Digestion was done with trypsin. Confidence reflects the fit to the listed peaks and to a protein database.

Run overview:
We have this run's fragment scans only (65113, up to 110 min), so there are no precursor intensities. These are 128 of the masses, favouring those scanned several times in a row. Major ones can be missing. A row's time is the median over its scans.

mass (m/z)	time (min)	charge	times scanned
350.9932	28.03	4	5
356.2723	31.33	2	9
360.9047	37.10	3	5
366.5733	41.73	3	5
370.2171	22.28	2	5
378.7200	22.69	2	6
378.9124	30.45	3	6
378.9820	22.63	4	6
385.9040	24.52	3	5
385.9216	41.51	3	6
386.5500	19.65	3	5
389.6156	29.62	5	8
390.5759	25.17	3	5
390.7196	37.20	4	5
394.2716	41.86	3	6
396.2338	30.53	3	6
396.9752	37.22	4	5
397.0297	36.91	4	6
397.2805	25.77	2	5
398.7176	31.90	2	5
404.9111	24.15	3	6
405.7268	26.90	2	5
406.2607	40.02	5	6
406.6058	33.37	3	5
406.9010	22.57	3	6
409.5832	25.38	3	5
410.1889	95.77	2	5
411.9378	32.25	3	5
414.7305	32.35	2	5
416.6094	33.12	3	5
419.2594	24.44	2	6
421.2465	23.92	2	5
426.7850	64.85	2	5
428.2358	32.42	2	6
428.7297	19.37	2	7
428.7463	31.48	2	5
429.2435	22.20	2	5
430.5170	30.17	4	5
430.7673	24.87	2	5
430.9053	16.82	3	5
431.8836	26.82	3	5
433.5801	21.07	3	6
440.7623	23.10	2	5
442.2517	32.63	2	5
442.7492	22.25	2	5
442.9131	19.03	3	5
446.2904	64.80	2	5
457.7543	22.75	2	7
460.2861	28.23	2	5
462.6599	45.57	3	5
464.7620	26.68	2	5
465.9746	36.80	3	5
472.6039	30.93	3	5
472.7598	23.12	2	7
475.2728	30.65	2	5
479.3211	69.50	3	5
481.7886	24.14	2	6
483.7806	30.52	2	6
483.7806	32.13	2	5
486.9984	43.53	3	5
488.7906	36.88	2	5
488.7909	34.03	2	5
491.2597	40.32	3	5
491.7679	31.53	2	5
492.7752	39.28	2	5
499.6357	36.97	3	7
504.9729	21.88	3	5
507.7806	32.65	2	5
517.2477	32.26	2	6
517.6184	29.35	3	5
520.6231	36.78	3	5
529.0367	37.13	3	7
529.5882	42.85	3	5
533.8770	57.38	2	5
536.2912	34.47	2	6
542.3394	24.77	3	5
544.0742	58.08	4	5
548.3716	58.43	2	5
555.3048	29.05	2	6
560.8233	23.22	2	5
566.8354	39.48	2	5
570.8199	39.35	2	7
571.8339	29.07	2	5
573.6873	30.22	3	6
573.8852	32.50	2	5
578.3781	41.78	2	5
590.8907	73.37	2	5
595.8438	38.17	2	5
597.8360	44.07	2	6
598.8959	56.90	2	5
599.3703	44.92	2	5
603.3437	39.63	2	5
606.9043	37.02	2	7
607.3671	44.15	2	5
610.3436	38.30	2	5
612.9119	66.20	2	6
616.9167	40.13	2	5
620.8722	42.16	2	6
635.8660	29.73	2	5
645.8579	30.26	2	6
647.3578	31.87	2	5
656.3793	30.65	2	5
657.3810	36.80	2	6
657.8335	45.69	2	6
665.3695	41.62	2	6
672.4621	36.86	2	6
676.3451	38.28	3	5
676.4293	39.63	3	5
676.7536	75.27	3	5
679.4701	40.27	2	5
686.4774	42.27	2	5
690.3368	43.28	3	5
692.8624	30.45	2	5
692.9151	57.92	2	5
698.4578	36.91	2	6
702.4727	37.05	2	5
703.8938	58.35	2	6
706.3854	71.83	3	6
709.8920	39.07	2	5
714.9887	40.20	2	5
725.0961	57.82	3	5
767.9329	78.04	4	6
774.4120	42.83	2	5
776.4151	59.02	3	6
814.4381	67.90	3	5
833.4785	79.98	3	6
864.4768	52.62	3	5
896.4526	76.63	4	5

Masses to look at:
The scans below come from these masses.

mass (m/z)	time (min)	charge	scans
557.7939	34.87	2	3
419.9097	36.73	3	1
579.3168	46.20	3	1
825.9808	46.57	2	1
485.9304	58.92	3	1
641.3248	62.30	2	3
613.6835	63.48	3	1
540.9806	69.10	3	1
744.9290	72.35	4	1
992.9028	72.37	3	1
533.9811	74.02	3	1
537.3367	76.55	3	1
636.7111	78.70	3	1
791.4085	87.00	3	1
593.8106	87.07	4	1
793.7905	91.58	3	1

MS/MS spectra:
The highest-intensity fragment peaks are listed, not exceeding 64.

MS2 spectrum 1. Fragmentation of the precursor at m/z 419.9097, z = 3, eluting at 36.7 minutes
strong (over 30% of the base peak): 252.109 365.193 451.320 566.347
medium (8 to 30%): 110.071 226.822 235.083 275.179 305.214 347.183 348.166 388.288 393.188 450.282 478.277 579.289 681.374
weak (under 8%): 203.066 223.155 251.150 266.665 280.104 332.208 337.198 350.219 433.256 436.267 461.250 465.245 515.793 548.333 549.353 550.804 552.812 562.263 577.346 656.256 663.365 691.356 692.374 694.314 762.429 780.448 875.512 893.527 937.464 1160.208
Proposed peptide: LNHLVDDK[TMTpro]
Probability correct: 99%
Other contenders: none found
Peak annotations:
| m/z | ion |
|---|---|
| 451.32 | y1 |
| 566.35 | y2 |
| 681.37 | y3 |
| 780.45 | y4 |
| 893.53 | y5 |
| 515.79 | y6^2 |
| 365.19 | b3 |
| 478.28 | b4 |
| 577.35 | b5 |
| 692.37 | b6 |
| 548.33 | y2-18 |
| 663.37 | y3-18 |
| 762.43 | y4-18 |
| 875.51 | y5-18 |
| 347.18 | b3-18 |
| 348.17 | b3-17 |
| 461.25 | b4-17 |
| 337.20 | a3 |
| 450.28 | a4 |
| 549.35 | a5 |
| 223.16 | internal-HL-28 |
| 251.15 | internal-HL |
| 252.11 | internal-NH |
| 350.22 | internal-HLV |
| 465.25 | internal-HLVD |
| 110.07 | H immonium |
| 305.21 | tag ion |

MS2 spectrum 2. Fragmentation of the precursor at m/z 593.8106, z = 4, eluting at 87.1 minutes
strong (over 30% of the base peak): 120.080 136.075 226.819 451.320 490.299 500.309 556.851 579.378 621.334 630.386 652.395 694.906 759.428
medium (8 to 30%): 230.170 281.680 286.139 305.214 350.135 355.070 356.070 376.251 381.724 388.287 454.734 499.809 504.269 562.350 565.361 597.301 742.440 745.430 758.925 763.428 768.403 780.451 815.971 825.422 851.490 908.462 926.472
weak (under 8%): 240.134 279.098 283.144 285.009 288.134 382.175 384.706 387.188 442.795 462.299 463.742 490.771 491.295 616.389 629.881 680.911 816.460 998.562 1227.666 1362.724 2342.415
Proposed peptide: [TMTpro]-ANMFGTVADYFAQSNK[TMTpro]
Probability correct: 99%
Other contenders: none found
Peak annotations:
| m/z | ion |
|---|---|
| 451.32 | y1 |
| 565.36 | y2 |
| 652.40 | y3 |
| 780.45 | y4 |
| 851.49 | y5 |
| 998.56 | y6 |
| 376.25 | b1 |
| 490.30 | b2 |
| 621.33 | b3 |
| 768.40 | b4 |
| 825.42 | b5 |
| 926.47 | b6 |
| 763.43 | y4-17 |
| 381.72 | y4-18^2 |
| 908.46 | b6-18 |
| 462.30 | a2 |
| 279.10 | internal-DY |
| 286.14 | internal-VAD |
| 350.14 | internal-ADY |
| 382.18 | internal-YFA |
| 387.19 | internal-TVAD |
| 120.08 | F immonium |
| 136.08 | Y immonium |
| 305.21 | tag ion |

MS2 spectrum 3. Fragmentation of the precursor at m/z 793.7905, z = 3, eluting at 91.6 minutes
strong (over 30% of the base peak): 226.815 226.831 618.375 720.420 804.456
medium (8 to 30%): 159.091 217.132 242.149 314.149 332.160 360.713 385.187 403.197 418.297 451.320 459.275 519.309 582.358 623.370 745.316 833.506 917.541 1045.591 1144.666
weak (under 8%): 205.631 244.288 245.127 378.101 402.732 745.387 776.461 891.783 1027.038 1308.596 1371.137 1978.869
Proposed peptide: [TMTpro]-DVVWLQVPFSALPGDK[TMTpro]
Probability correct: 99%
Other contenders: none found
Peak annotations:
| m/z | ion |
|---|---|
| 451.32 | y1 |
| 623.37 | y3 |
| 720.42 | y4 |
| 360.71 | y4^2 |
| 833.51 | y5 |
| 519.31 | b2 |
| 618.38 | b3 |
| 804.46 | b4 |
| 917.54 | b5 |
| 1045.59 | b6 |
| 1144.67 | b7 |
| 776.46 | a4 |
| 217.13 | internal-PF-28 |
| 242.15 | internal-LQ |
| 245.13 | internal-PF |
| 314.15 | internal-PFS-18 |
| 332.16 | internal-PFS |
| 403.20 | internal-PFSA |
| 159.09 | W immonium |

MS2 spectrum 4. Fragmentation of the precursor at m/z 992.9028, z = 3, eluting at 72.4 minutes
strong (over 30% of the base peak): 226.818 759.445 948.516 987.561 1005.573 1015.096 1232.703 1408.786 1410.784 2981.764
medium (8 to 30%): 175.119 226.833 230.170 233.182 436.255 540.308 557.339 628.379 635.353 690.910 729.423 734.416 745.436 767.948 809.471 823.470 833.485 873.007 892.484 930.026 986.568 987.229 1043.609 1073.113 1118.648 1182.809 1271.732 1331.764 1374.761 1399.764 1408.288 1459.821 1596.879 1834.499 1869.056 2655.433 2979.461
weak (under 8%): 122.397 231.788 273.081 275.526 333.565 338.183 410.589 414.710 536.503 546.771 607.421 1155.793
Proposed peptide: [TMTpro]-MAQVVDK[TMTpro]HQVNILYTAPTAIR
Probability correct: 99%
Other contenders: none found
Peak annotations:
| m/z | ion |
|---|---|
| 175.12 | y1 |
| 557.34 | y5 |
| 628.38 | y6 |
| 729.42 | y7 |
| 892.48 | y8 |
| 1005.57 | y9 |
| 1118.65 | y10 |
| 1232.70 | y11 |
| 1331.76 | y12 |
| 1459.82 | y13 |
| 1596.88 | y14 |
| 1015.10 | y15^2 |
| 436.26 | b1 |
| 635.35 | b3 |
| 734.42 | b4 |
| 833.49 | b5 |
| 948.52 | b6 |
| 690.91 | b7^2 |
| 759.45 | b8^2 |
| 823.47 | b9^2 |
| 873.01 | b10^2 |
| 930.03 | b11^2 |
| 986.57 | b12^2 |
| 540.31 | y5-17 |
| 987.56 | y9-18 |
| 987.23 | p-17^3 |

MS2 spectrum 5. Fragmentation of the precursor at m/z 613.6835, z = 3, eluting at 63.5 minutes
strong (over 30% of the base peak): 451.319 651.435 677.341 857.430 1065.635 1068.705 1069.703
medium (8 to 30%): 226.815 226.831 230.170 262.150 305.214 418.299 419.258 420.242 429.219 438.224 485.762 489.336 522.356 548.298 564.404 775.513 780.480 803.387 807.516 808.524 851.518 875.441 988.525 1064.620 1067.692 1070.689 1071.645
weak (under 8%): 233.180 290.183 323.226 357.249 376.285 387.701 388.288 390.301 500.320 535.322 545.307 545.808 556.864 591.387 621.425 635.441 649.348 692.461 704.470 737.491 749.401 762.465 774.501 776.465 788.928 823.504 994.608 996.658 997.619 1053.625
Proposed peptide: [TMTpro]-DQEPTLAESLK[TMTpro]
Probability correct: 99%
Other contenders: none found
Peak annotations:
| m/z | ion |
|---|---|
| 451.32 | y1 |
| 564.40 | y2 |
| 651.44 | y3 |
| 780.48 | y4 |
| 851.52 | y5 |
| 1065.64 | y7 |
| 420.24 | b1 |
| 548.30 | b2 |
| 677.34 | b3 |
| 875.44 | b5 |
| 988.53 | b6 |
| 762.47 | y4-18 |
| 857.43 | b5-18 |
| 649.35 | a3 |
| 305.21 | tag ion |

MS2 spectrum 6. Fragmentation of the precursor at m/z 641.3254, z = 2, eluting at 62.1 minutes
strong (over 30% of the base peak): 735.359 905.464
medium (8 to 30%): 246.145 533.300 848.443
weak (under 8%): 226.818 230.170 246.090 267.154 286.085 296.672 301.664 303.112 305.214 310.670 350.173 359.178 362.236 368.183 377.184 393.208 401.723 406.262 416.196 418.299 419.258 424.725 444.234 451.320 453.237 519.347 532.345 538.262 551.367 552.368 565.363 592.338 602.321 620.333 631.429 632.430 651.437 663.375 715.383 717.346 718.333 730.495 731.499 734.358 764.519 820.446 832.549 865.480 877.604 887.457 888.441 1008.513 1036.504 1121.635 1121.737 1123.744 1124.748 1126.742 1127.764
Proposed peptide: [TMTpro]-GGNSDIGMGGI
Probability correct: 99%
Other contenders: none found
Peak annotations:
| m/z | ion |
|---|---|
| 246.15 | y3 |
| 377.18 | y4 |
| 362.24 | b1 |
| 419.26 | b2 |
| 533.30 | b3 |
| 620.33 | b4 |
| 735.36 | b5 |
| 848.44 | b6 |
| 905.46 | b7 |
| 1036.50 | b8 |
| 602.32 | b4-18 |
| 717.35 | b5-18 |
| 718.33 | b5-17 |
| 887.46 | b7-18 |
| 888.44 | b7-17 |
| 592.34 | a4 |
| 820.45 | a6 |
| 1008.51 | a8 |
| 246.09 | internal-GMG |
| 303.11 | internal-GMGG |
| 305.21 | tag ion |

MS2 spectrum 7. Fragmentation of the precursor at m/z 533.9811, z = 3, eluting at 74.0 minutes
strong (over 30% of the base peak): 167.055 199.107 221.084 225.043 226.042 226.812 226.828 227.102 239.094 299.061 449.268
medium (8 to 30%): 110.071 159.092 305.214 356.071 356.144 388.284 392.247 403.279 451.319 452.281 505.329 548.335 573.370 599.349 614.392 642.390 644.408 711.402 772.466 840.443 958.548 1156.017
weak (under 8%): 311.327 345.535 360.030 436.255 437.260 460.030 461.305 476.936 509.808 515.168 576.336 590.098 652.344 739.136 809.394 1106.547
Proposed peptide: [TMTpro]-SLHWQALLTAR
Probability correct: 99%
Other contenders: none found
Peak annotations:
| m/z | ion |
|---|---|
| 573.37 | y5 |
| 644.41 | y6 |
| 772.47 | y7 |
| 958.55 | y8 |
| 392.25 | b1 |
| 505.33 | b2 |
| 642.39 | b3 |
| 614.39 | a3 |
| 110.07 | H immonium |
| 159.09 | W immonium |
| 305.21 | tag ion |

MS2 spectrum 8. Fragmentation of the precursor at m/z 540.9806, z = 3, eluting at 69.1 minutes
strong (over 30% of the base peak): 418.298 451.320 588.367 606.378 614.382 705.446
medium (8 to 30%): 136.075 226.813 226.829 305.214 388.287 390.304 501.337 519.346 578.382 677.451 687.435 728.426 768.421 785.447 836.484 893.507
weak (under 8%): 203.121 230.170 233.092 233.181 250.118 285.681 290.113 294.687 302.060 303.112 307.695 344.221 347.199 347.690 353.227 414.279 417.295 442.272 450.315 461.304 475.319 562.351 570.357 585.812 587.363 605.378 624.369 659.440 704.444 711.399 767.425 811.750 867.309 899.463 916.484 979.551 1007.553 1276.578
Proposed peptide: [TMTpro]-ITSVMGNYK[TMTpro]
Probability correct: 99%
Other contenders: none found
Peak annotations:
| m/z | ion |
|---|---|
| 451.32 | y1 |
| 614.38 | y2 |
| 307.70 | y2^2 |
| 728.43 | y3 |
| 785.45 | y4 |
| 916.48 | y5 |
| 418.30 | b1 |
| 519.35 | b2 |
| 606.38 | b3 |
| 705.45 | b4 |
| 836.48 | b5 |
| 893.51 | b6 |
| 1007.55 | b7 |
| 711.40 | y3-17 |
| 768.42 | y4-17 |
| 899.46 | y5-17 |
| 501.34 | b2-18 |
| 588.37 | b3-18 |
| 687.44 | b4-18 |
| 390.30 | a1 |
| 578.38 | a3 |
| 677.45 | a4 |
| 979.55 | a7 |
| 303.11 | internal-MGN |
| 136.08 | Y immonium |
| 305.21 | tag ion |

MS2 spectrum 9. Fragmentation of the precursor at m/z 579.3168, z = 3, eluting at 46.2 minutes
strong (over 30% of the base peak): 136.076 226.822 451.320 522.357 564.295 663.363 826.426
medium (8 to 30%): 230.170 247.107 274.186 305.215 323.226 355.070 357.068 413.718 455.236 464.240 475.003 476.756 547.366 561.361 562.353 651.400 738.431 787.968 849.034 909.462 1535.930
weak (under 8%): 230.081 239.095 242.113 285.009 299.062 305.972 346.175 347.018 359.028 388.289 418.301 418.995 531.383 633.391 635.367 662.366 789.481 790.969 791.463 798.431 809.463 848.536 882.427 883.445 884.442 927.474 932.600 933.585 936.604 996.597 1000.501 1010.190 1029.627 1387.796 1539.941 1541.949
Proposed peptide: [TMTpro]-SGDVYTASEAK[TMTpro]
Probability correct: 99%
Other contenders: none found
Peak annotations:
| m/z | ion |
|---|---|
| 451.32 | y1 |
| 522.36 | y2 |
| 651.40 | y3 |
| 738.43 | y4 |
| 809.46 | y5 |
| 564.30 | b3 |
| 663.36 | b4 |
| 826.43 | b5 |
| 927.47 | b6 |
| 633.39 | y3-18 |
| 791.46 | y5-18 |
| 909.46 | b6-18 |
| 635.37 | a4 |
| 798.43 | a5 |
| 136.08 | Y immonium |
| 305.22 | tag ion |

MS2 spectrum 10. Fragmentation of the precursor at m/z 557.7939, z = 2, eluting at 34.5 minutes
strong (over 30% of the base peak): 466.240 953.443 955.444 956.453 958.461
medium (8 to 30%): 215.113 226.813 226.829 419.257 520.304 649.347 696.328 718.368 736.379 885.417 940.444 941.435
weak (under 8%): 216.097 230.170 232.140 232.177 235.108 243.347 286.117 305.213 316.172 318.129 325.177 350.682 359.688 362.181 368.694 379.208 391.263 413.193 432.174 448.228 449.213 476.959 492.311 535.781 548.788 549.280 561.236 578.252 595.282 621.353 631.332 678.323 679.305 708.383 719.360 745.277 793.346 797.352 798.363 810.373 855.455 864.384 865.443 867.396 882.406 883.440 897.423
Proposed peptide: [TMTpro]-NTESFGR
Probability correct: 99%
Other contenders: none found
Peak annotations:
| m/z | ion |
|---|---|
| 232.14 | y2 |
| 379.21 | y3 |
| 466.24 | y4 |
| 595.28 | y5 |
| 696.33 | y6 |
| 419.26 | b1 |
| 520.30 | b2 |
| 649.35 | b3 |
| 736.38 | b4 |
| 883.44 | b5 |
| 215.11 | y2-17 |
| 362.18 | y3-17 |
| 448.23 | y4-18 |
| 449.21 | y4-17 |
| 578.25 | y5-17 |
| 678.32 | y6-18 |
| 679.31 | y6-17 |
| 631.33 | b3-18 |
| 718.37 | b4-18 |
| 865.44 | b5-18 |
| 391.26 | a1 |
| 492.31 | a2 |
| 621.35 | a3 |
| 708.38 | a4 |
| 855.46 | a5 |
| 548.79 | p-18^2 |
| 549.28 | p-17^2 |
| 318.13 | internal-TES |
| 305.21 | tag ion |

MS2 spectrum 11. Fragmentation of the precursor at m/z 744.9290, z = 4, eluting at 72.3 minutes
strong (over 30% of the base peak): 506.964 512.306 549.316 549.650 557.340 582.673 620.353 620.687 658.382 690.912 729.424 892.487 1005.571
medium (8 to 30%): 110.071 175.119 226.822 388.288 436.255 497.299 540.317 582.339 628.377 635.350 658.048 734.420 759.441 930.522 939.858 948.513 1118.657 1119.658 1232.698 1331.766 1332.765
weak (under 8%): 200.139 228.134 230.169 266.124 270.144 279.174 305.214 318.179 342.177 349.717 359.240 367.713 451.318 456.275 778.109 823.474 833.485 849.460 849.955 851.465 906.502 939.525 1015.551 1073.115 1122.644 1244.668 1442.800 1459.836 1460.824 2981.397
Same neutral mass as scan 4, in a different charge state and at about the same time. Recurring here: scan 4's y6, y7, y8, y9, y10, y11, y12 and y13.
Proposed peptide: [TMTpro]-MAQVVDK[TMTpro]HQVNILYTAPTAIR
Probability correct: 99%
Other contenders: none found
Peak annotations:
| m/z | ion |
|---|---|
| 175.12 | y1 |
| 359.24 | y3 |
| 557.34 | y5 |
| 279.17 | y5^2 |
| 628.38 | y6 |
| 729.42 | y7 |
| 892.49 | y8 |
| 1005.57 | y9 |
| 1118.66 | y10 |
| 1232.70 | y11 |
| 1331.77 | y12 |
| 1459.84 | y13 |
| 436.26 | b1 |
| 635.35 | b3 |
| 734.42 | b4 |
| 833.49 | b5 |
| 948.51 | b6 |
| 690.91 | b7^2 |
| 759.44 | b8^2 |
| 823.47 | b9^2 |
| 549.32 | b9^3 |
| 582.34 | b10^3 |
| 620.35 | b11^3 |
| 658.05 | b12^3 |
| 540.32 | y5-17 |
| 1442.80 | y13-17 |
| 200.14 | internal-QV-28 |
| 228.13 | internal-QV |
| 266.12 | internal-HQ |
| 270.14 | internal-TAP |
| 342.18 | internal-QVN |
| 110.07 | H immonium |
| 305.21 | tag ion |
| 549.65 | b9^3 iso1 |
| 582.67 | b10^3 iso1 |
| 620.69 | b11^3 iso1 |
| 658.38 | b12^3 iso1 |
| 1119.66 | y10 iso1 |
| 1332.77 | y12 iso1 |

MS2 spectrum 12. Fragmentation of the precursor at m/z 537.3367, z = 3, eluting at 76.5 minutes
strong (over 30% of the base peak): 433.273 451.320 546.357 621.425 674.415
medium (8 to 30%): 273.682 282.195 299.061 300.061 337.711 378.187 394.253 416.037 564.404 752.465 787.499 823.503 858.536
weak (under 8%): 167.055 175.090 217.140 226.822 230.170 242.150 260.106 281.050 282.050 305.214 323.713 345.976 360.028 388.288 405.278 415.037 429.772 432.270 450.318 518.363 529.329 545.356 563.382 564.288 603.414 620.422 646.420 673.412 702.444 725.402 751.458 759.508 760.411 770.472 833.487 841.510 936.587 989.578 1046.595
Proposed peptide: [TMTpro]-QLQIAMGLK[TMTpro]
Probability correct: 99%
Other contenders: none found
Peak annotations:
| m/z | ion |
|---|---|
| 451.32 | y1 |
| 564.40 | y2 |
| 621.43 | y3 |
| 752.47 | y4 |
| 823.50 | y5 |
| 936.59 | y6 |
| 433.27 | b1 |
| 546.36 | b2 |
| 674.42 | b3 |
| 787.50 | b4 |
| 858.54 | b5 |
| 989.58 | b6 |
| 1046.60 | b7 |
| 603.41 | y3-18 |
| 529.33 | b2-17 |
| 770.47 | b4-17 |
| 841.51 | b5-17 |
| 405.28 | a1 |
| 518.36 | a2 |
| 646.42 | a3 |
| 759.51 | a4 |
| 242.15 | internal-LQ |
| 260.11 | internal-AMG |
| 305.21 | tag ion |

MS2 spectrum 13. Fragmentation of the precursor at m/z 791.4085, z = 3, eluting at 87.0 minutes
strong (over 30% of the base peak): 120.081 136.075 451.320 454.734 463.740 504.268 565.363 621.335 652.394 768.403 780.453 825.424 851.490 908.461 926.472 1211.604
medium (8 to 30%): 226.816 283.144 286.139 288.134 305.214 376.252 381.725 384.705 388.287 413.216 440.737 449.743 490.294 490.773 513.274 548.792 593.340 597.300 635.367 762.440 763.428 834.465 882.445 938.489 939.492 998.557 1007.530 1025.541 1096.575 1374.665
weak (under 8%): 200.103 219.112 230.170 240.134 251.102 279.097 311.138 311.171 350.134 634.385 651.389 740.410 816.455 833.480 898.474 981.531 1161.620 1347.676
The same neutral mass as scan 2, at another charge and at about the same time. Shared peaks include scan 2's b5, b6, y1, y2, y3, y4, y5 and y6.
Proposed peptide: [TMTpro]-ANMFGTVADYFAQSNK[TMTpro]
Probability correct: 99%
Other contenders: none found
Peak annotations:
| m/z | ion |
|---|---|
| 451.32 | y1 |
| 565.36 | y2 |
| 652.39 | y3 |
| 780.45 | y4 |
| 851.49 | y5 |
| 998.56 | y6 |
| 1161.62 | y7 |
| 1347.68 | y9 |
| 376.25 | b1 |
| 490.29 | b2 |
| 621.34 | b3 |
| 768.40 | b4 |
| 825.42 | b5 |
| 926.47 | b6 |
| 1025.54 | b7 |
| 1096.58 | b8 |
| 1211.60 | b9 |
| 1374.67 | b10 |
| 634.39 | y3-18 |
| 635.37 | y3-17 |
| 762.44 | y4-18 |
| 763.43 | y4-17 |
| 381.73 | y4-18^2 |
| 833.48 | y5-18 |
| 834.47 | y5-17 |
| 981.53 | y6-17 |
| 490.77 | y6-18^2 |
| 908.46 | b6-18 |
| 1007.53 | b7-18 |
| 593.34 | a3 |
| 740.41 | a4 |
| 898.47 | a6 |
| 200.10 | internal-AQ |
| 219.11 | internal-FA |
| 251.10 | internal-DY-28 |
| 279.10 | internal-DY |
| 283.14 | internal-YF-28 |
| 286.14 | internal-VAD |
| 311.14 | internal-YF |
| 350.13 | internal-ADY |
| 120.08 | F immonium |
| 136.08 | Y immonium |
| 305.21 | tag ion |

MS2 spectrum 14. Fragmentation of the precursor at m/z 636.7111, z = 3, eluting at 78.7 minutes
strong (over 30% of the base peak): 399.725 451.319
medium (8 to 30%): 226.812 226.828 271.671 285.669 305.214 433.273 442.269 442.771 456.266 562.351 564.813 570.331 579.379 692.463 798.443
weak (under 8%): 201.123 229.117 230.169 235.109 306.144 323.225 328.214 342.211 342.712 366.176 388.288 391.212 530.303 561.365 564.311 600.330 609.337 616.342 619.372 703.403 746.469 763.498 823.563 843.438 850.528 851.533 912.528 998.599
Proposed peptide: [TMTpro]-QHLDIFSALQK[TMTpro]
Probability correct: 99%
Other contenders: none found
Peak annotations:
| m/z | ion |
|---|---|
| 451.32 | y1 |
| 579.38 | y2 |
| 692.46 | y3 |
| 763.50 | y4 |
| 850.53 | y5 |
| 433.27 | b1 |
| 570.33 | b2 |
| 285.67 | b2^2 |
| 342.21 | b3^2 |
| 798.44 | b4 |
| 399.73 | b4^2 |
| 456.27 | b5^2 |
| 561.37 | y2-18 |
| 562.35 | y2-17 |
| 746.47 | y4-17 |
| 391.21 | b4-17^2 |
| 564.31 | b7-18^2 |
| 201.12 | internal-LD-28 |
| 229.12 | internal-LD |
| 235.11 | internal-FS |
| 306.14 | internal-FSA |
| 366.18 | internal-HLD |
| 305.21 | tag ion |
| 851.53 | y5 iso1 |

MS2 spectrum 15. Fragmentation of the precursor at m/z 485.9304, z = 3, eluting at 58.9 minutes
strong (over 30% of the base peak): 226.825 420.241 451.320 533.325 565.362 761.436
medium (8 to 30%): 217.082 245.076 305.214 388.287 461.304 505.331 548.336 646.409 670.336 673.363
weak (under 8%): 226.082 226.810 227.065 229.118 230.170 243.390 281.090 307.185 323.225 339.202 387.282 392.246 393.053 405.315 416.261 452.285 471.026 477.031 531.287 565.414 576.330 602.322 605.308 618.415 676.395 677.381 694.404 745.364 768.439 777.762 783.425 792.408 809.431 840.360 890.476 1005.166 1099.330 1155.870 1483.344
Proposed peptide: [TMTpro]-SYDIAADIQR
Probability correct: 90%
Other contenders: none found
Peak annotations:
| m/z | ion |
|---|---|
| 416.26 | y3 |
| 531.29 | y4 |
| 602.32 | y5 |
| 673.36 | y6 |
| 392.25 | b1 |
| 670.34 | b3 |
| 783.43 | b4 |
| 768.44 | y7-18 |
| 305.21 | tag ion |

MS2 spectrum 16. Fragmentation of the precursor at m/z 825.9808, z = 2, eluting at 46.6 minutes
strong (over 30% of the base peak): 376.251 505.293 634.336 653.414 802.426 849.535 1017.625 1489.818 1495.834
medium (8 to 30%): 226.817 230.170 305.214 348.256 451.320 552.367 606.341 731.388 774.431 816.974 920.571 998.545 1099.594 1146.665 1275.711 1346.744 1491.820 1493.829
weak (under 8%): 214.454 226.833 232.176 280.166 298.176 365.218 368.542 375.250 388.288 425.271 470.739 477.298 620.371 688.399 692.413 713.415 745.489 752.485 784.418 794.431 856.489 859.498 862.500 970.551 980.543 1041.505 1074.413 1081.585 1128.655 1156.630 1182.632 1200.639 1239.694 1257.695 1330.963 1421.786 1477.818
Proposed peptide: [TMTpro]-AEEPAPVTTK[TMTpro]
Probability correct: 99%
Other contenders: none found
Peak annotations:
| m/z | ion |
|---|---|
| 451.32 | y1 |
| 552.37 | y2 |
| 653.41 | y3 |
| 752.49 | y4 |
| 849.54 | y5 |
| 425.27 | y5^2 |
| 920.57 | y6 |
| 1017.63 | y7 |
| 1146.67 | y8 |
| 1275.71 | y9 |
| 376.25 | b1 |
| 505.29 | b2 |
| 634.34 | b3 |
| 731.39 | b4 |
| 802.43 | b5 |
| 998.55 | b7 |
| 1099.59 | b8 |
| 1200.64 | b9 |
| 1128.66 | y8-18 |
| 1257.70 | y9-18 |
| 784.42 | b5-18 |
| 980.54 | b7-18 |
| 1081.59 | b8-18 |
| 1182.63 | b9-18 |
| 348.26 | a1 |
| 477.30 | a2 |
| 606.34 | a3 |
| 774.43 | a5 |
| 970.55 | a7 |
| 816.97 | p-18^2 |
| 280.17 | internal-PVT-18 |
| 298.18 | internal-PVT |
| 365.22 | internal-PAPV |
| 305.21 | tag ion |

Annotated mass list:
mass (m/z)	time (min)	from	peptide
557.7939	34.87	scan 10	[TMTpro]-NTESFGR
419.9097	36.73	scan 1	LNHLVDDK[TMTpro]
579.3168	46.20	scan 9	[TMTpro]-SGDVYTASEAK[TMTpro]
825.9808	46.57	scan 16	[TMTpro]-AEEPAPVTTK[TMTpro]
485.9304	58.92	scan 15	[TMTpro]-SYDIAADIQR
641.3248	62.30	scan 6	[TMTpro]-GGNSDIGMGGI
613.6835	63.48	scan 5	[TMTpro]-DQEPTLAESLK[TMTpro]
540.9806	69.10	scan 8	[TMTpro]-ITSVMGNYK[TMTpro]
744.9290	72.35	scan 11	[TMTpro]-MAQVVDK[TMTpro]HQVNILYTAPTAIR
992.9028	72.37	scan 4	[TMTpro]-MAQVVDK[TMTpro]HQVNILYTAPTAIR
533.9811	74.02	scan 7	[TMTpro]-SLHWQALLTAR
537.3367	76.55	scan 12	[TMTpro]-QLQIAMGLK[TMTpro]
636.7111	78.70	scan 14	[TMTpro]-QHLDIFSALQK[TMTpro]
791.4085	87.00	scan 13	[TMTpro]-ANMFGTVADYFAQSNK[TMTpro]
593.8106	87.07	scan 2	[TMTpro]-ANMFGTVADYFAQSNK[TMTpro]
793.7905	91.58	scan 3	[TMTpro]-DVVWLQVPFSALPGDK[TMTpro]